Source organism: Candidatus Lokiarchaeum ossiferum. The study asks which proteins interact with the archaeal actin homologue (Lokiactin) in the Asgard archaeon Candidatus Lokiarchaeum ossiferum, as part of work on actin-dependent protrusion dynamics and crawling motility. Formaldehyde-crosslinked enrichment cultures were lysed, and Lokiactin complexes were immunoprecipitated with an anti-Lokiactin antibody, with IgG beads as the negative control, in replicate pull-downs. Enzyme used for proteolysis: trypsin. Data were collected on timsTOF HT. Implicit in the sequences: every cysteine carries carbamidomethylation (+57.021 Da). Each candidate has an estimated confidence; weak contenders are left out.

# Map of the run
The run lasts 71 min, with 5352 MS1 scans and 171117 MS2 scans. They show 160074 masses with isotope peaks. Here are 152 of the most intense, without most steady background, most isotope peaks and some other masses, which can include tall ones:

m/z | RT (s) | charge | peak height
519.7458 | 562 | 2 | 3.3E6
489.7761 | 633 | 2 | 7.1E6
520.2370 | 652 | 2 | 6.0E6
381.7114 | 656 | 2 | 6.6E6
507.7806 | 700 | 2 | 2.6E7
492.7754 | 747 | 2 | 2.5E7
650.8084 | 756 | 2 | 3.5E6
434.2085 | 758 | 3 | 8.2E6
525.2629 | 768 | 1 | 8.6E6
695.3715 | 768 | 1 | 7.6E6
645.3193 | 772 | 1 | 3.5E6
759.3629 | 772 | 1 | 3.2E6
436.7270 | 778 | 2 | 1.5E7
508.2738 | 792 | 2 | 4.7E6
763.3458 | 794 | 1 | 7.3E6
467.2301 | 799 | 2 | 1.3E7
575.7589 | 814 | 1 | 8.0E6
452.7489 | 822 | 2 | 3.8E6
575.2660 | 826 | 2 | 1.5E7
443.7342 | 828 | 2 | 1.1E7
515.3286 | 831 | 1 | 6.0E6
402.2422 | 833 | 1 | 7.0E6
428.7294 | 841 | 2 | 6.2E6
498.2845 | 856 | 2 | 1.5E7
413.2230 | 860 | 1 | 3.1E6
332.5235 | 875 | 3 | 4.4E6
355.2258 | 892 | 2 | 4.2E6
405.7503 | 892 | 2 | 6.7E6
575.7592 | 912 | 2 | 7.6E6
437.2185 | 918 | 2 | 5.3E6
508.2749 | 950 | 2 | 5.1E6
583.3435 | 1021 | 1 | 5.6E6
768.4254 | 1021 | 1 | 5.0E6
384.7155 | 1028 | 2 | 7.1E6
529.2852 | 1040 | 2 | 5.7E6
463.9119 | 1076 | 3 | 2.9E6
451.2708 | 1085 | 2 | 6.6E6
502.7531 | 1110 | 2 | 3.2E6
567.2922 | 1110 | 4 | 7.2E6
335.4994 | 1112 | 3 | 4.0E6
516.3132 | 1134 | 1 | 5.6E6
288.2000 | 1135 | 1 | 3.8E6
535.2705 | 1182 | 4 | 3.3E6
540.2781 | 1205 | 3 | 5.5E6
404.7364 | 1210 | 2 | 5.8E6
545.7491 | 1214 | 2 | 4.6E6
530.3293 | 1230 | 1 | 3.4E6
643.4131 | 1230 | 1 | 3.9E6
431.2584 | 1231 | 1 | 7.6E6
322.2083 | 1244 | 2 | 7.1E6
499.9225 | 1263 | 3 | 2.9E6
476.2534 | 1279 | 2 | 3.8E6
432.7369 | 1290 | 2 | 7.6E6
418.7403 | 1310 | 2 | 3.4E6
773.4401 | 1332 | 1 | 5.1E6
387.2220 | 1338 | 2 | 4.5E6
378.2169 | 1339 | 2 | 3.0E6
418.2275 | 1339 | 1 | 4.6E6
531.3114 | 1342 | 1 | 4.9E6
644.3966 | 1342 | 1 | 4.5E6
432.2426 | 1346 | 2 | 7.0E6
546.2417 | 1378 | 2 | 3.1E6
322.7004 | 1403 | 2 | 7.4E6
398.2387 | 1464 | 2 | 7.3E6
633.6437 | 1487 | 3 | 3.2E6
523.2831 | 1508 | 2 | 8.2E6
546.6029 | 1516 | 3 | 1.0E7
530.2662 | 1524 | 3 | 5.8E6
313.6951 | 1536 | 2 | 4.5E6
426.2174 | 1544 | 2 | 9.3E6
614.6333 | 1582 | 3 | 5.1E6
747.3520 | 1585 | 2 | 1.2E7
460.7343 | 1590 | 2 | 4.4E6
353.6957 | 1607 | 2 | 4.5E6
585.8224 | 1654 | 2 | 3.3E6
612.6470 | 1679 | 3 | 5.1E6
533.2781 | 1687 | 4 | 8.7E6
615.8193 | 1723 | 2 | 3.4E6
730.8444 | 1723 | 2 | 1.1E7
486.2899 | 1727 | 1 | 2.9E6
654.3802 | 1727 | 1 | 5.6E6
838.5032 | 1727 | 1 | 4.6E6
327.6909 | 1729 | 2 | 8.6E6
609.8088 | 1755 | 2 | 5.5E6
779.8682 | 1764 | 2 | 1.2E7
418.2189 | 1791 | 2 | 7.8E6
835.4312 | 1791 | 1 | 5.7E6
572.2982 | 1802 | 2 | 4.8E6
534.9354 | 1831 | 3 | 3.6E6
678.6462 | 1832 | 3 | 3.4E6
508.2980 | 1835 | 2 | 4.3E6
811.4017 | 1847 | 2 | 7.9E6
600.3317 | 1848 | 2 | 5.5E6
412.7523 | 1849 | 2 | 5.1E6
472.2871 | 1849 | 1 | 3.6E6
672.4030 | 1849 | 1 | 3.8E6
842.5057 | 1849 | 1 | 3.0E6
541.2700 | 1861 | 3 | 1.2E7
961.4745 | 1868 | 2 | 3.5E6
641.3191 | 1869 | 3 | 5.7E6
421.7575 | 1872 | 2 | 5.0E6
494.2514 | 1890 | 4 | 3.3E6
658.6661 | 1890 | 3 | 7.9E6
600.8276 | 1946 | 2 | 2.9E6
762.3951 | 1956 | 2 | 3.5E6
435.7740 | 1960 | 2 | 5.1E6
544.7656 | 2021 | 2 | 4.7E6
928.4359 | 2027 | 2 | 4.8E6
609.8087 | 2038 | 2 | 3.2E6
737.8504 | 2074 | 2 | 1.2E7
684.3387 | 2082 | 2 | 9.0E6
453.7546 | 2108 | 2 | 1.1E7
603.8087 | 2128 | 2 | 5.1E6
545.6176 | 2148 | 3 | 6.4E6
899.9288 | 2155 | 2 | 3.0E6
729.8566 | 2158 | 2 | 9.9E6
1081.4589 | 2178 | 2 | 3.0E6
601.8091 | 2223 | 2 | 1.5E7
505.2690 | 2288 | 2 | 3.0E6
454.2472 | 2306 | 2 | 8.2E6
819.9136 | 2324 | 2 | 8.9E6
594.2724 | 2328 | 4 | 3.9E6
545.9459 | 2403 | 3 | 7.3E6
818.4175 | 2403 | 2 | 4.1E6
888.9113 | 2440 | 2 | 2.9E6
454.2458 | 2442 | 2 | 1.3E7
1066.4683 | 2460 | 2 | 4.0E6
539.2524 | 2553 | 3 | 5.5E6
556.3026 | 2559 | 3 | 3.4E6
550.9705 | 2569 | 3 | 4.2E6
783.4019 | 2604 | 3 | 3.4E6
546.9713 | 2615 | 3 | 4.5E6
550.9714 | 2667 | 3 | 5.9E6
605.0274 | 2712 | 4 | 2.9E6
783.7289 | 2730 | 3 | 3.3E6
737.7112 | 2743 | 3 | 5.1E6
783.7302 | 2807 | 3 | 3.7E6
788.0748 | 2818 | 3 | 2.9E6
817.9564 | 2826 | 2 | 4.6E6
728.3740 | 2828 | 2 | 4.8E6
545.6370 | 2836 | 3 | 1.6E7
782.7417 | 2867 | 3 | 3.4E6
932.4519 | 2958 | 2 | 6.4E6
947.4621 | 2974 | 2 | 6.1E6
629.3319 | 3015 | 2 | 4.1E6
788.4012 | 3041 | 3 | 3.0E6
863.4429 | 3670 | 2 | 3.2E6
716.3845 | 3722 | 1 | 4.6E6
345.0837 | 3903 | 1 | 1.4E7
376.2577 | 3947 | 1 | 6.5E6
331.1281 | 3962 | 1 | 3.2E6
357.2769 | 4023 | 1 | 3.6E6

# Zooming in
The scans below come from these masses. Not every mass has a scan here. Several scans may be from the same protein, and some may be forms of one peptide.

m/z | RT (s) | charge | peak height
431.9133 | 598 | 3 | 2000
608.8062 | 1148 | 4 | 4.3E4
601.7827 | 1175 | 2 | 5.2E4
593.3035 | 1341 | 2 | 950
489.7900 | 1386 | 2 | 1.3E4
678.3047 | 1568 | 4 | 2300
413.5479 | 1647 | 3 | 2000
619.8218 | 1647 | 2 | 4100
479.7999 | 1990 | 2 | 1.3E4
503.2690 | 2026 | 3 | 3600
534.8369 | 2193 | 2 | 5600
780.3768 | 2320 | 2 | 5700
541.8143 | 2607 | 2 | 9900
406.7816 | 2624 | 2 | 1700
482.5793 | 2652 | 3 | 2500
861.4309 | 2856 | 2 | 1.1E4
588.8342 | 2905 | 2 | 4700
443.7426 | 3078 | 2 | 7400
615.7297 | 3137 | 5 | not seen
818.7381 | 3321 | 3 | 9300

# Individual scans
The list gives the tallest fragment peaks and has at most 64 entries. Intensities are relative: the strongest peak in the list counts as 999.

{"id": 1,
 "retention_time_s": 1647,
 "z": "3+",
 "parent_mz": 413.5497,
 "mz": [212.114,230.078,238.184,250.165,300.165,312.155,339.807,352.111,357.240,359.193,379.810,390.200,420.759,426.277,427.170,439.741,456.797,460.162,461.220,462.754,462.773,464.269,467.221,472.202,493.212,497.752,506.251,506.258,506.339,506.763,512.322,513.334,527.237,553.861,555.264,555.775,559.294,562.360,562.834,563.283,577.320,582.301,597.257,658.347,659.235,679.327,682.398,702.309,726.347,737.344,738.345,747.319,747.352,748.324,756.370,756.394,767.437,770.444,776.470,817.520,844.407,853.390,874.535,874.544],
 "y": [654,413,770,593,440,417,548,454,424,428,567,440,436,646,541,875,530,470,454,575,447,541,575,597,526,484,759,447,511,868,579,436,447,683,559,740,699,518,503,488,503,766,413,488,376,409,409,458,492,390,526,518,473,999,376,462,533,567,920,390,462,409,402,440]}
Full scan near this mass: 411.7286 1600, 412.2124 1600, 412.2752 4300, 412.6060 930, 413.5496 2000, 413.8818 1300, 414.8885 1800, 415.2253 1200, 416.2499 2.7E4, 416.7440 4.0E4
Candidate peptides:
1) LNDELHELQK, high
Interpreted peaks:
767.437 → y6
506.258 → y8²⁺
563.283 → y9²⁺
472.202 → b4
439.741 → y7-H2O²⁺
497.752 → y8-NH3²⁺

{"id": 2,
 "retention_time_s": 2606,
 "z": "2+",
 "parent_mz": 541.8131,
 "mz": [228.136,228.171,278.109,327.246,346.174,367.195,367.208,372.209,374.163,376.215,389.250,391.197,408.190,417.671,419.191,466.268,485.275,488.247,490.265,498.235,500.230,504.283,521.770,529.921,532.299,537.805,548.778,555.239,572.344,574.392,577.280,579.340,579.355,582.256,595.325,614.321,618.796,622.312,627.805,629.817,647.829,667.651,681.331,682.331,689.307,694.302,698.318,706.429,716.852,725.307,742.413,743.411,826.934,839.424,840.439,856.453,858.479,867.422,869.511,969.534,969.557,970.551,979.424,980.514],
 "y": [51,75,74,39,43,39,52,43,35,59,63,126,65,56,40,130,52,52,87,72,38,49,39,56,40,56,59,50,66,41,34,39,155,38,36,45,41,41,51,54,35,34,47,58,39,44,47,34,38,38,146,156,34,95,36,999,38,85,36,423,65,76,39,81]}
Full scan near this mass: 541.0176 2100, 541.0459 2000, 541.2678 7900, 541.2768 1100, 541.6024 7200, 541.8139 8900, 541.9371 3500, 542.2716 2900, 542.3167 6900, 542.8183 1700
Candidate peptides:
1) ILNYLVYGK, very high
Interpreted peaks:
367.195 → y3
466.268 → y4
579.355 → y5
742.413 → y6
856.453 → y7
969.534 → y8
485.275 → y8²⁺
504.283 → b4
839.424 → y7-NH3
228.136 → int. LN
391.197 → int. LNY
490.265 → int. NYLV

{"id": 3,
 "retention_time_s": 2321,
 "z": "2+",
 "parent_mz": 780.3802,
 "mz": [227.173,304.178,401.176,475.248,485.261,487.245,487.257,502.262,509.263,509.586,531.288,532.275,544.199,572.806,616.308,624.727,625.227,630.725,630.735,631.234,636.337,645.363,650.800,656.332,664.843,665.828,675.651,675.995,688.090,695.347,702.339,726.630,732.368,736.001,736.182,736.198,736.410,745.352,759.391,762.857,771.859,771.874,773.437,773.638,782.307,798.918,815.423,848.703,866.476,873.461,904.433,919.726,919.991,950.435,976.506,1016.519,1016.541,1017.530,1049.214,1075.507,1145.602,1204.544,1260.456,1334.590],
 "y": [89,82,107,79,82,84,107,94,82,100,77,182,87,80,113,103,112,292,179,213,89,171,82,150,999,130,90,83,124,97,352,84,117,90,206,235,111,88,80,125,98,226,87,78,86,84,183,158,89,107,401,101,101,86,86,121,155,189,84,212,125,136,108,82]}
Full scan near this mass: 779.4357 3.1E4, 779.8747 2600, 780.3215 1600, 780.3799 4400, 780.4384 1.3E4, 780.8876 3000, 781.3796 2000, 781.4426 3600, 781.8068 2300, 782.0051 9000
Candidate peptides:
1) LIEEMELNTPNEK, very high
Interpreted peaks:
487.245 → y4
702.339 → y6
815.423 → y7
1075.507 → y9
1204.544 → y10
227.173 → b2
485.261 → b4
616.308 → b5
745.352 → b6
771.874 → precursor-NH3²⁺

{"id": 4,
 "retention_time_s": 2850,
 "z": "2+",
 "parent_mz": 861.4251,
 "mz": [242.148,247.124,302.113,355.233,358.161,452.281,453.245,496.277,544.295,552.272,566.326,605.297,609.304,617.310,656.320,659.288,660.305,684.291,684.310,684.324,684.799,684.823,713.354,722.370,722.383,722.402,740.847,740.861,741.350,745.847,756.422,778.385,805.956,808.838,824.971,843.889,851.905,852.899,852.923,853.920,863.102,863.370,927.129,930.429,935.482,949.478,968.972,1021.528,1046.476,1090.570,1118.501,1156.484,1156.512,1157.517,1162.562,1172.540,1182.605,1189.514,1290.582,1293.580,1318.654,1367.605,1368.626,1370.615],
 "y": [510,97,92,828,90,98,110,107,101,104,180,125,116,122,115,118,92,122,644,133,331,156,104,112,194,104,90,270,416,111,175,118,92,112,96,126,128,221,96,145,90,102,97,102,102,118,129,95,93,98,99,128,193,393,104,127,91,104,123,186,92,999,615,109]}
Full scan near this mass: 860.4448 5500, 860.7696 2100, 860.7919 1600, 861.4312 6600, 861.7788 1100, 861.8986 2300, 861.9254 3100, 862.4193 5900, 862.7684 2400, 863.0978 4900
Candidate peptides:
1) IQLPNPETYNFEEK, high
Interpreted peaks:
552.272 → y4
930.429 → y7
1156.512 → y9
1367.605 → y11
684.310 → y11²⁺
740.847 → y12²⁺
242.148 → b2
355.233 → b3
452.281 → b4
566.326 → b5
852.899 → precursor-NH3²⁺
453.245 → int. QLPN

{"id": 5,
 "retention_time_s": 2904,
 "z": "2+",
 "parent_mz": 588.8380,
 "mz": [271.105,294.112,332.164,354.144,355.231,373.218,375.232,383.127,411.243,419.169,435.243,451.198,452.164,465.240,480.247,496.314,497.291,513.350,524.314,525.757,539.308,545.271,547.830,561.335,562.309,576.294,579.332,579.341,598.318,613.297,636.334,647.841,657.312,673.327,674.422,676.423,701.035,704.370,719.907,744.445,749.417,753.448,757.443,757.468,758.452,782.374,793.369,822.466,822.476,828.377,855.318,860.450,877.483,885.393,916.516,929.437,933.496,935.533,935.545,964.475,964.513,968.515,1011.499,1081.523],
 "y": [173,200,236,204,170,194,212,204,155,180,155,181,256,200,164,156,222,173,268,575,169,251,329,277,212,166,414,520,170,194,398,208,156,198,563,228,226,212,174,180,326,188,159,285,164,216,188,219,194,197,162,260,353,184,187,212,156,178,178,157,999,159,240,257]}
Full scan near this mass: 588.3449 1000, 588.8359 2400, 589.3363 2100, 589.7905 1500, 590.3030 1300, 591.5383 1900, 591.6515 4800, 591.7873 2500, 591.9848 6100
Candidate peptides:
1) VLSQLDLFNK, very high
Interpreted peaks:
636.334 → y5
749.417 → y6
877.483 → y7
964.513 → y8
539.308 → y9²⁺
916.516 → b8
860.450 → y7-NH3
524.314 → b5-NH3

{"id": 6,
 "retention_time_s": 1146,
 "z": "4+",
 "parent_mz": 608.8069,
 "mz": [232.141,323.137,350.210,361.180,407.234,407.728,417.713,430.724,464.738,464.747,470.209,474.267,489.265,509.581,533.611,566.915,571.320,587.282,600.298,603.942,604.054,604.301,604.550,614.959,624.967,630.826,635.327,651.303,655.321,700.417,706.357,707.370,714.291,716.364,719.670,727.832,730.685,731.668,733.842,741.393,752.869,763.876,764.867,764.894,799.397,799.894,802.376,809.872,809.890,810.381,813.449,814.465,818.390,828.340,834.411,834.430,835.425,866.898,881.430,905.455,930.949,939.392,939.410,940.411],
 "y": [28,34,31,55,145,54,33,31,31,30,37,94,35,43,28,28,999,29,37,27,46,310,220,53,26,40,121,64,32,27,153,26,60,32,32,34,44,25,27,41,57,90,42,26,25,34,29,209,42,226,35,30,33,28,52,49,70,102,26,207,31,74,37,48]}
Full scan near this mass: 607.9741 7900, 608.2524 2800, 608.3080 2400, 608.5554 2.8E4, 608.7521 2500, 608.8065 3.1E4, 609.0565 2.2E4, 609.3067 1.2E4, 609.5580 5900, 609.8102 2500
Candidate peptides: unidentified

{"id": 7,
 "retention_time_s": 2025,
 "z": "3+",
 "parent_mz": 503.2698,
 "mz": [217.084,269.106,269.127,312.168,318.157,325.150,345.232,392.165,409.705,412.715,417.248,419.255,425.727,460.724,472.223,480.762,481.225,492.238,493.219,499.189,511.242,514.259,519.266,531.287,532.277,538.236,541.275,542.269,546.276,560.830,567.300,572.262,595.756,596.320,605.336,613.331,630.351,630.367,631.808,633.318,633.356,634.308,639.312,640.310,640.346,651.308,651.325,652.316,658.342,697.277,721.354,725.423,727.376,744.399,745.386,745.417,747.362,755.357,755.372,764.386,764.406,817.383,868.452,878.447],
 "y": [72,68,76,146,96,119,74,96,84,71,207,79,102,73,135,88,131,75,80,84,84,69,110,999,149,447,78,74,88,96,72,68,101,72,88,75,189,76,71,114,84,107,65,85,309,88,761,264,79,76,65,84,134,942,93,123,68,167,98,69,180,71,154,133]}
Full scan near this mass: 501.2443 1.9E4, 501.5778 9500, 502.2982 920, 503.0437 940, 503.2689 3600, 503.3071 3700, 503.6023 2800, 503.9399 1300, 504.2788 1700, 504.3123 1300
Candidate peptides:
1) GTGHGQIINVNIER, high
Interpreted peaks:
417.248 → y3
531.287 → y4
630.351 → y5
744.399 → y6
538.236 → b6
651.325 → b7
764.406 → b8
878.447 → b9
546.276 → b11²⁺
514.259 → y4-NH3
613.331 → y5-NH3
727.376 → y6-NH3
392.165 → b5-H2O
633.318 → b7-H2O
658.342 → b13-H2O²⁺

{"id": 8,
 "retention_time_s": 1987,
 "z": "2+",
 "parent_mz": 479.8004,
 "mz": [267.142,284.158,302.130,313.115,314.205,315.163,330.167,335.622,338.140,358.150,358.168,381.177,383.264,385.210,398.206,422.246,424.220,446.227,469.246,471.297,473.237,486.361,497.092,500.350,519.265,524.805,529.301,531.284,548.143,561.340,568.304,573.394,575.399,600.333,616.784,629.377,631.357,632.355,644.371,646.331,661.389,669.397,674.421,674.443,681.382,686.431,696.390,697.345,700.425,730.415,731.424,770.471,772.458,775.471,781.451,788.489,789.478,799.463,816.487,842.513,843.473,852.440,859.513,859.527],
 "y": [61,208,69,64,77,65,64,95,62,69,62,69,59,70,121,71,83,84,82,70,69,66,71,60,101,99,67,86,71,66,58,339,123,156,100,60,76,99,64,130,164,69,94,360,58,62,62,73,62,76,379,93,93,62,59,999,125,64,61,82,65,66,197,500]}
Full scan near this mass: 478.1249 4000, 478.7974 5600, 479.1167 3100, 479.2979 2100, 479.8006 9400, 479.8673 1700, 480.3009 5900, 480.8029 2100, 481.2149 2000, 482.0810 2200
Candidate peptides:
1) VANTSIILK, very high
Interpreted peaks:
486.361 → y4
573.394 → y5
674.443 → y6
788.489 → y7
859.527 → y8
473.237 → b5
770.471 → y7-H2O
842.513 → y8-NH3
267.142 → b3-H2O
568.304 → b6-H2O
681.382 → b7-H2O
314.205 → int. SII

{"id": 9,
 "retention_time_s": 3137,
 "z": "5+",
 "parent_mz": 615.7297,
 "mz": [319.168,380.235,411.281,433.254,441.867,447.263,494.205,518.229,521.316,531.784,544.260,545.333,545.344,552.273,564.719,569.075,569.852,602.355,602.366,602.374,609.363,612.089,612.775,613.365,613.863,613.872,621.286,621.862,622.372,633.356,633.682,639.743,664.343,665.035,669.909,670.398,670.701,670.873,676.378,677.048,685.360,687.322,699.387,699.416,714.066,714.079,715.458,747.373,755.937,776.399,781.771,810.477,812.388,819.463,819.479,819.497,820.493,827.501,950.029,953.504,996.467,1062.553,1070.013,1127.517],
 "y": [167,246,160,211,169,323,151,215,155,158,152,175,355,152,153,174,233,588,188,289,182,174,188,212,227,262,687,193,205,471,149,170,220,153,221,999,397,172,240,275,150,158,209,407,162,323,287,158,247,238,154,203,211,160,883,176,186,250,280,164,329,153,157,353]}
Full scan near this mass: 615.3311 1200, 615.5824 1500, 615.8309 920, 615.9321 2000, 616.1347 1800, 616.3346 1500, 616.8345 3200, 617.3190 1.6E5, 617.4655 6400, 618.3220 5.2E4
Candidate peptides:
1) VYLRDEYGMNPVGEILSPTLKPELGRK, very high
Interpreted peaks:
602.366 → y5
699.416 → y6
827.501 → y7
521.316 → y9²⁺
569.852 → y10²⁺
380.235 → y10³⁺
613.365 → y11²⁺
669.909 → y12²⁺
819.479 → y15²⁺
776.399 → b6
996.467 → b8
1127.517 → b9
621.286 → b10²⁺
812.388 → b14²⁺
810.477 → y7-NH3
612.775 → b10-NH3²⁺
433.254 → int. YLR
609.363 → int. PVGEIL
613.863 → y11²⁺ iso1
613.872 → y11²⁺ iso1

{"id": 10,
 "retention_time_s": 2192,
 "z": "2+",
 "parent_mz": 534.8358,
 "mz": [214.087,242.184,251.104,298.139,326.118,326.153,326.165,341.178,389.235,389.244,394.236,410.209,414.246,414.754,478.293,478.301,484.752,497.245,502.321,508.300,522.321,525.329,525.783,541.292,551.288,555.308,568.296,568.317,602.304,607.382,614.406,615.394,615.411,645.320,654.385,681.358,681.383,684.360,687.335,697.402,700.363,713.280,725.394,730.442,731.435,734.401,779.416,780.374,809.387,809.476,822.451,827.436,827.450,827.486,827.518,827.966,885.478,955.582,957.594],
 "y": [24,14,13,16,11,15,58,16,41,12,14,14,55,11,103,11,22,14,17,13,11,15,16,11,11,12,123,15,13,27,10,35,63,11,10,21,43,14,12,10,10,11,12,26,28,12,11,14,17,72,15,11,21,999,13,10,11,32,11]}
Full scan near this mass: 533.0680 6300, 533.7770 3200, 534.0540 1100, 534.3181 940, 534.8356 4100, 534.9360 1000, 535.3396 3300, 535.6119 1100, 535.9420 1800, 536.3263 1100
Candidate peptides:
1) IKPDIIEIK, very high
Interpreted peaks:
389.244 → y3
502.321 → y4
615.411 → y5
730.442 → y6
827.486 → y7
414.246 → y7²⁺
955.582 → y8
478.293 → y8²⁺
242.184 → b2
809.476 → b7
568.296 → int. PDIIE
681.383 → int. PDIIEI

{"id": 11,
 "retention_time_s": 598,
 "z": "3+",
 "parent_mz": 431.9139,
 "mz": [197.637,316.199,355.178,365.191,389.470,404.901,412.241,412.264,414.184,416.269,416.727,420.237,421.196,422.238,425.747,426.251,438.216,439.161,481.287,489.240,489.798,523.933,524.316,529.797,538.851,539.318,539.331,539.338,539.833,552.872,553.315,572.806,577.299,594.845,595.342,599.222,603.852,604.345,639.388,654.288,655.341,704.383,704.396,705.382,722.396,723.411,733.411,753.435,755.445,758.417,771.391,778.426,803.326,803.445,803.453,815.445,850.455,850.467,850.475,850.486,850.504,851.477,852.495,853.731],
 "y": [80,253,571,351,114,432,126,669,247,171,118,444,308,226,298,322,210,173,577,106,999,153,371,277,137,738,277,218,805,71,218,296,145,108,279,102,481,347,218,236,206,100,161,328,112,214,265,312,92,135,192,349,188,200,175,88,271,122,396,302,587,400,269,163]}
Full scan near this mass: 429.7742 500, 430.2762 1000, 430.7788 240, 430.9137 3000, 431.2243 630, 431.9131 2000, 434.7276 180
Candidate peptides:
1) SEVKPNNIHKK, very high
Interpreted peaks:
412.264 → y3
639.388 → y5
753.435 → y6
850.486 → y7
425.747 → y7²⁺
489.798 → y8²⁺
539.331 → y9²⁺
603.852 → y10²⁺
655.341 → b6
481.287 → y8-NH3²⁺
594.845 → y10-H2O²⁺
595.342 → y10-NH3²⁺
365.191 → int. NIH
704.383 → int. PNNIHK
426.251 → y7²⁺ iso1

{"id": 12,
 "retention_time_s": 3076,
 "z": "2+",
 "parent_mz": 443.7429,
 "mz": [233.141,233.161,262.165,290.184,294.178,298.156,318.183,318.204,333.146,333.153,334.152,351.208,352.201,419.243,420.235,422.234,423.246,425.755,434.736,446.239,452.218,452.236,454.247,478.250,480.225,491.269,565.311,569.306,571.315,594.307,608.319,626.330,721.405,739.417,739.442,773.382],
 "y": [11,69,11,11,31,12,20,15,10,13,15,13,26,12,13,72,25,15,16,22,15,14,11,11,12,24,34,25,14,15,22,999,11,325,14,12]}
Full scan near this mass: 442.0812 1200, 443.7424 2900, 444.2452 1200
Candidate peptides:
1) FLGFAGFK, very high
Interpreted peaks:
294.178 → y2
351.208 → y3
422.234 → y4
569.306 → y5
626.330 → y6
739.417 → y7
318.183 → b3
233.161 → a2
290.184 → a3
434.736 → precursor-H2O²⁺

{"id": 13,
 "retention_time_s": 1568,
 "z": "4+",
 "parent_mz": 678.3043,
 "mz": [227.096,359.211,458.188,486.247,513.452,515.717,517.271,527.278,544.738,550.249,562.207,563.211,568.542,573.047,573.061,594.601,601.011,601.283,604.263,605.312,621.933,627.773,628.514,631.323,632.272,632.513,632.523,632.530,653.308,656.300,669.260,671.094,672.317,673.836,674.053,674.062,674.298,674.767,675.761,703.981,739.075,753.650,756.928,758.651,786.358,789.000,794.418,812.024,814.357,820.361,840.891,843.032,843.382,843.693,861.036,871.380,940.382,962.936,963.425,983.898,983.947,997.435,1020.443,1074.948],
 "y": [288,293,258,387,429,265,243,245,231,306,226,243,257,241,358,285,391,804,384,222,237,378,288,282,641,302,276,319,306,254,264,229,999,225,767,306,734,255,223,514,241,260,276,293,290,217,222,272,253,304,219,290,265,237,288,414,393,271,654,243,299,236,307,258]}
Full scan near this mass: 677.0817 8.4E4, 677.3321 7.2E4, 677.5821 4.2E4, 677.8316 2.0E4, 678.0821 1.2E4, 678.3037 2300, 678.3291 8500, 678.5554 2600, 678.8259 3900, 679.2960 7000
Candidate peptides:
1) LAPHEPVSSYQHNYGEDNADAHMK, high
Interpreted peaks:
486.247 → y4
601.283 → y5
672.317 → y6
786.358 → y7
515.717 → y9²⁺
940.382 → y16²⁺
983.898 → y17²⁺
632.272 → y22⁴⁺
673.836 → b12²⁺
840.891 → b15²⁺
962.936 → b17²⁺
703.981 → b19³⁺
674.053 → precursor-NH3⁴⁺
632.523 → y22⁴⁺ iso1
674.298 → precursor-NH3⁴⁺ iso1

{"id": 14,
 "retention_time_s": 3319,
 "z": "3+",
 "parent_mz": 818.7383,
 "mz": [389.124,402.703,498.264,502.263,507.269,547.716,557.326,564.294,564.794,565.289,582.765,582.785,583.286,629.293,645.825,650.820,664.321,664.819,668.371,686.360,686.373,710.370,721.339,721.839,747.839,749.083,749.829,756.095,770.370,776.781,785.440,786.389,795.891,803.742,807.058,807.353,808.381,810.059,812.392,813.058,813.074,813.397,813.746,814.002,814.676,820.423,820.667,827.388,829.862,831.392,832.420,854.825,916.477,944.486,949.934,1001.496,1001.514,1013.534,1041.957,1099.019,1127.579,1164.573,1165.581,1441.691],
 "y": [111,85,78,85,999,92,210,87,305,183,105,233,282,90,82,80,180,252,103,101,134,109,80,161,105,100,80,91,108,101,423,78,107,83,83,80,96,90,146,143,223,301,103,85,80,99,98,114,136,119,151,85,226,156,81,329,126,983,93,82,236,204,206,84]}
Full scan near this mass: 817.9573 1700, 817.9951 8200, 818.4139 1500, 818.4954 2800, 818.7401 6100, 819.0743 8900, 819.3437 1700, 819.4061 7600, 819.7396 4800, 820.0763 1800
Candidate peptides: unidentified

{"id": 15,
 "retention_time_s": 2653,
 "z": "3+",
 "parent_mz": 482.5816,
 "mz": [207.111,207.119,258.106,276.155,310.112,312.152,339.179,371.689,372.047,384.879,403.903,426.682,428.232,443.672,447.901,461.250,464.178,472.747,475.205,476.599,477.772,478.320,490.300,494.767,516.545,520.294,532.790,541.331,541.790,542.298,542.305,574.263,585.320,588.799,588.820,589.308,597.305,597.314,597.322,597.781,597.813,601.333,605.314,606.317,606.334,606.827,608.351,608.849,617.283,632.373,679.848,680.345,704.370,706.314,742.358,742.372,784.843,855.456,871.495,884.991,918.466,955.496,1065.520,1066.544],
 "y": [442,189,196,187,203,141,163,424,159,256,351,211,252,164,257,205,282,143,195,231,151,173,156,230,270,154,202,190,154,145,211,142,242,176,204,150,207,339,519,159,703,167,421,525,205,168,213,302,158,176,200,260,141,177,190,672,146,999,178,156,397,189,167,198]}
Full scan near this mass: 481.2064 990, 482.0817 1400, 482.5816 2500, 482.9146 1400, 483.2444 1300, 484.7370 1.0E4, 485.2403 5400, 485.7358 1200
Candidate peptides:
1) SFEQVLHDTIEK, very high
Interpreted peaks:
276.155 → y2
605.314 → y5
742.372 → y6
371.689 → y6²⁺
855.456 → y7
428.232 → y7²⁺
541.790 → y9²⁺
606.317 → y10²⁺
679.848 → y11²⁺
532.790 → y9-H2O²⁺
597.314 → y10-H2O²⁺
207.111 → a2
680.345 → y11²⁺ iso1

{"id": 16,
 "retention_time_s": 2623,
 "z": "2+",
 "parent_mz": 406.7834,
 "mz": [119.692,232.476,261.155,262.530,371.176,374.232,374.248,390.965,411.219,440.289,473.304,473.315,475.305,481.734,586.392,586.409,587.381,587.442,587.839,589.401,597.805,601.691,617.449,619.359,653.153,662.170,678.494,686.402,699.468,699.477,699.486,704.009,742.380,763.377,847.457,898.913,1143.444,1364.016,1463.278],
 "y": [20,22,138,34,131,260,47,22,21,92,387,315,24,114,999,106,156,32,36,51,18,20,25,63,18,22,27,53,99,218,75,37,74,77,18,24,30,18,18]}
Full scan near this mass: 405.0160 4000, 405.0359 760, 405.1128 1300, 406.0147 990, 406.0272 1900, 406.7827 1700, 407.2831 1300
Candidate peptides:
1) LLIVIGGK, high
Interpreted peaks:
261.155 → y3
473.304 → y5
586.392 → y6
699.477 → y7

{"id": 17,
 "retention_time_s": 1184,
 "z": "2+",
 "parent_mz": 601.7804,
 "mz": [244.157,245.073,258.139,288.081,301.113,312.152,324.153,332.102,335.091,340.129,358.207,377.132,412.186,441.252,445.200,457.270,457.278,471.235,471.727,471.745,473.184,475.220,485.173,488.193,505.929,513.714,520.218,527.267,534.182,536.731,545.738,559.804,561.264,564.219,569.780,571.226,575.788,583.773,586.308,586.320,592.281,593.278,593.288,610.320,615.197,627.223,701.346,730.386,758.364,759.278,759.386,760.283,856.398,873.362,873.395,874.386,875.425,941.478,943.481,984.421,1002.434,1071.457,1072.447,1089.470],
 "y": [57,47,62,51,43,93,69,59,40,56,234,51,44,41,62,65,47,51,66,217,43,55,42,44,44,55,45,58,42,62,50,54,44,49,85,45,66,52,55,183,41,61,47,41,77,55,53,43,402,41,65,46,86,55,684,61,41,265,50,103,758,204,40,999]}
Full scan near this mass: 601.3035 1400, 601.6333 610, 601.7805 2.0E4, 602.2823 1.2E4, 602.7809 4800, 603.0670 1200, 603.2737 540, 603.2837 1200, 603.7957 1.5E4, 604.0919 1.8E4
Candidate peptides:
1) ISEDGDEVNPK, very high
Interpreted peaks:
358.207 → y3
457.278 → y4
586.320 → y5
701.346 → y6
758.364 → y7
873.395 → y8
1002.434 → y9
1089.470 → y10
445.200 → b4
984.421 → y9-H2O
1071.457 → y10-H2O
1072.447 → y10-NH3
536.731 → y10-NH3²⁺
312.152 → b3-H2O
593.278 → precursor-NH3²⁺
288.081 → int. DGD

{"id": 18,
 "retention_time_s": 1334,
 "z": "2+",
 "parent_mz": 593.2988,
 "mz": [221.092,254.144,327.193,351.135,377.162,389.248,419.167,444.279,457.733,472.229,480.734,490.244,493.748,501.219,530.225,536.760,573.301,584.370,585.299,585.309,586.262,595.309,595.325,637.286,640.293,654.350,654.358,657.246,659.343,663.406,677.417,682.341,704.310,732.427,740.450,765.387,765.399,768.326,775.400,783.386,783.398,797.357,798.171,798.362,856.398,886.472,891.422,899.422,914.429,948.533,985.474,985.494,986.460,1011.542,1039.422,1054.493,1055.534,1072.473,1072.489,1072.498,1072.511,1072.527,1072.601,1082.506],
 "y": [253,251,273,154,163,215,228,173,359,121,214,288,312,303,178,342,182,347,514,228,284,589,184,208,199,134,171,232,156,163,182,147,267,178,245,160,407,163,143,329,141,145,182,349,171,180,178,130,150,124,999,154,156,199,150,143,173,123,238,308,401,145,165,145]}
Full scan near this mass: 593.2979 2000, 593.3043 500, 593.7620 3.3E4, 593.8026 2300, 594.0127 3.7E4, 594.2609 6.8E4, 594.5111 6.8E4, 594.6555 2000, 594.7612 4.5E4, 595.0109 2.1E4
Candidate peptides:
1) ISAMEQHIEK, very high
Interpreted peaks:
654.358 → y5
783.398 → y6
914.429 → y7
985.474 → y8
1072.511 → y9
536.760 → y9²⁺
797.357 → b7
765.387 → y6-H2O
1054.493 → y9-H2O

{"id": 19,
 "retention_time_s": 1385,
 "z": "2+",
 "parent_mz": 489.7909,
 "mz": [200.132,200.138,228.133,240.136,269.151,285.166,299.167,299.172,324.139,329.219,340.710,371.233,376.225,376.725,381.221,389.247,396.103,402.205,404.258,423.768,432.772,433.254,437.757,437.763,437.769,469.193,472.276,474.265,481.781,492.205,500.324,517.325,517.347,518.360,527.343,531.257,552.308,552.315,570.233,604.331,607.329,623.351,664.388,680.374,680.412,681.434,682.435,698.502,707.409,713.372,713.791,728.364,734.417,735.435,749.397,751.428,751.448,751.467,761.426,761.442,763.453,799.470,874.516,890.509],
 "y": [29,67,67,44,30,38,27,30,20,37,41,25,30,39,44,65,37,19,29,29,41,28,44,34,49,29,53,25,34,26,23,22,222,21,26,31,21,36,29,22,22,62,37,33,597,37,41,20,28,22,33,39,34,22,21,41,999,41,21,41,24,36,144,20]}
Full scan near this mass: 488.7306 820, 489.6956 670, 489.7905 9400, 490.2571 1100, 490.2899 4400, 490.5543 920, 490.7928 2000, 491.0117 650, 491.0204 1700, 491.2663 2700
Candidate peptides:
1) NIAYITRK, high
Interpreted peaks:
404.258 → y3
517.347 → y4
680.412 → y5
340.710 → y5²⁺
751.448 → y6
376.225 → y6²⁺
432.772 → y7²⁺
228.133 → b2
299.172 → b3
500.324 → y4-NH3
734.417 → y6-NH3
423.768 → y7-H2O²⁺
200.138 → a2

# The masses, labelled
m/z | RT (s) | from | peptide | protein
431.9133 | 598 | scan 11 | SEVKPNNIHKK | Uncharacterized protein (A0ABY6HPG4)
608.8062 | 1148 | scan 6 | unassigned | -
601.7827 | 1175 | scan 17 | ISEDGDEVNPK | 50S ribosomal protein L3 (A0ABY6HSF2)
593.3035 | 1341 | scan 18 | ISAMEQHIEK | Mucoidy inhibitor MuiA family protein (A0ABY6HRD9)
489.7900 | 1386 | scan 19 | NIAYITRK | Uncharacterized protein (A0ABY6HZ46)
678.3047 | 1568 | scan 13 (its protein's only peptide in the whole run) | LAPHEPVSSYQHNYGEDNADAHMK | YjbQ family protein (A0ABY6HYV9) (rests on one peptide)
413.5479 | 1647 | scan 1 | LNDELHELQK | Mucoidy inhibitor MuiA family protein (A0ABY6HRD9)
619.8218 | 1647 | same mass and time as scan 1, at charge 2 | LNDELHELQK | Mucoidy inhibitor MuiA family protein (A0ABY6HRD9)
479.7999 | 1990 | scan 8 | VANTSIILK | Uncharacterized protein (A0ABY6HQ04)
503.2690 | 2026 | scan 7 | GTGHGQIINVNIER | Mucoidy inhibitor MuiA family protein (A0ABY6HRD9)
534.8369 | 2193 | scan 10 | IKPDIIEIK | 50S ribosomal protein L3 (A0ABY6HSF2)
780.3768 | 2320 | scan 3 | LIEEMELNTPNEK | Uncharacterized protein (A0ABY6HPG4)
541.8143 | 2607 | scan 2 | ILNYLVYGK | Uncharacterized protein (A0ABY6HZ46)
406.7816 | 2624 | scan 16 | LLIVIGGK | Iron-containing alcohol dehydrogenase (A0ABY6HUK6)
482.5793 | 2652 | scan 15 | SFEQVLHDTIEK | uvrB
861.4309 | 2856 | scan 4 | IQLPNPETYNFEEK | 50S ribosomal protein L3 (A0ABY6HSF2)
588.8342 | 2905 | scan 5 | VLSQLDLFNK | Iron-containing alcohol dehydrogenase (A0ABY6HUK6)
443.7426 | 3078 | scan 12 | FLGFAGFK | 50S ribosomal protein L3 (A0ABY6HSF2)
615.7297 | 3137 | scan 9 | VYLRDEYGMNPVGEILSPTLKPELGRK | 50S ribosomal protein L3 (A0ABY6HSF2)
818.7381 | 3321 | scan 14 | unassigned | -

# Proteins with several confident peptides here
- Scans 1, 7 and 18: 3 peptides of Mucoidy inhibitor MuiA family protein (NEF87_001329, A0ABY6HRD9). These scans cover residues 54-67, 134-143 and 162-171 of its 537 residues.
- Scans 2 and 19: 2 peptides of Uncharacterized protein (NEF87_004963, A0ABY6HZ46). These scans cover residues 161-168 and 203-211 of its 307 residues.
- Scans 3 and 11: 2 peptides of Uncharacterized protein (NEF87_000716, A0ABY6HPG4). These scans cover residues 74-84 and 116-128 of its 300 residues.
- Scans 4, 9, 10, 12 and 17: 5 peptides of 50S ribosomal protein L3 (NEF87_002719, A0ABY6HSF2). These scans cover residues 53-60, 101-141, 171-179 and 282-292 of its 350 residues.
- Scans 5 and 16: 2 peptides of Iron-containing alcohol dehydrogenase (NEF87_003376, A0ABY6HUK6). These scans cover residues 106-113 and 379-388 of its 461 residues.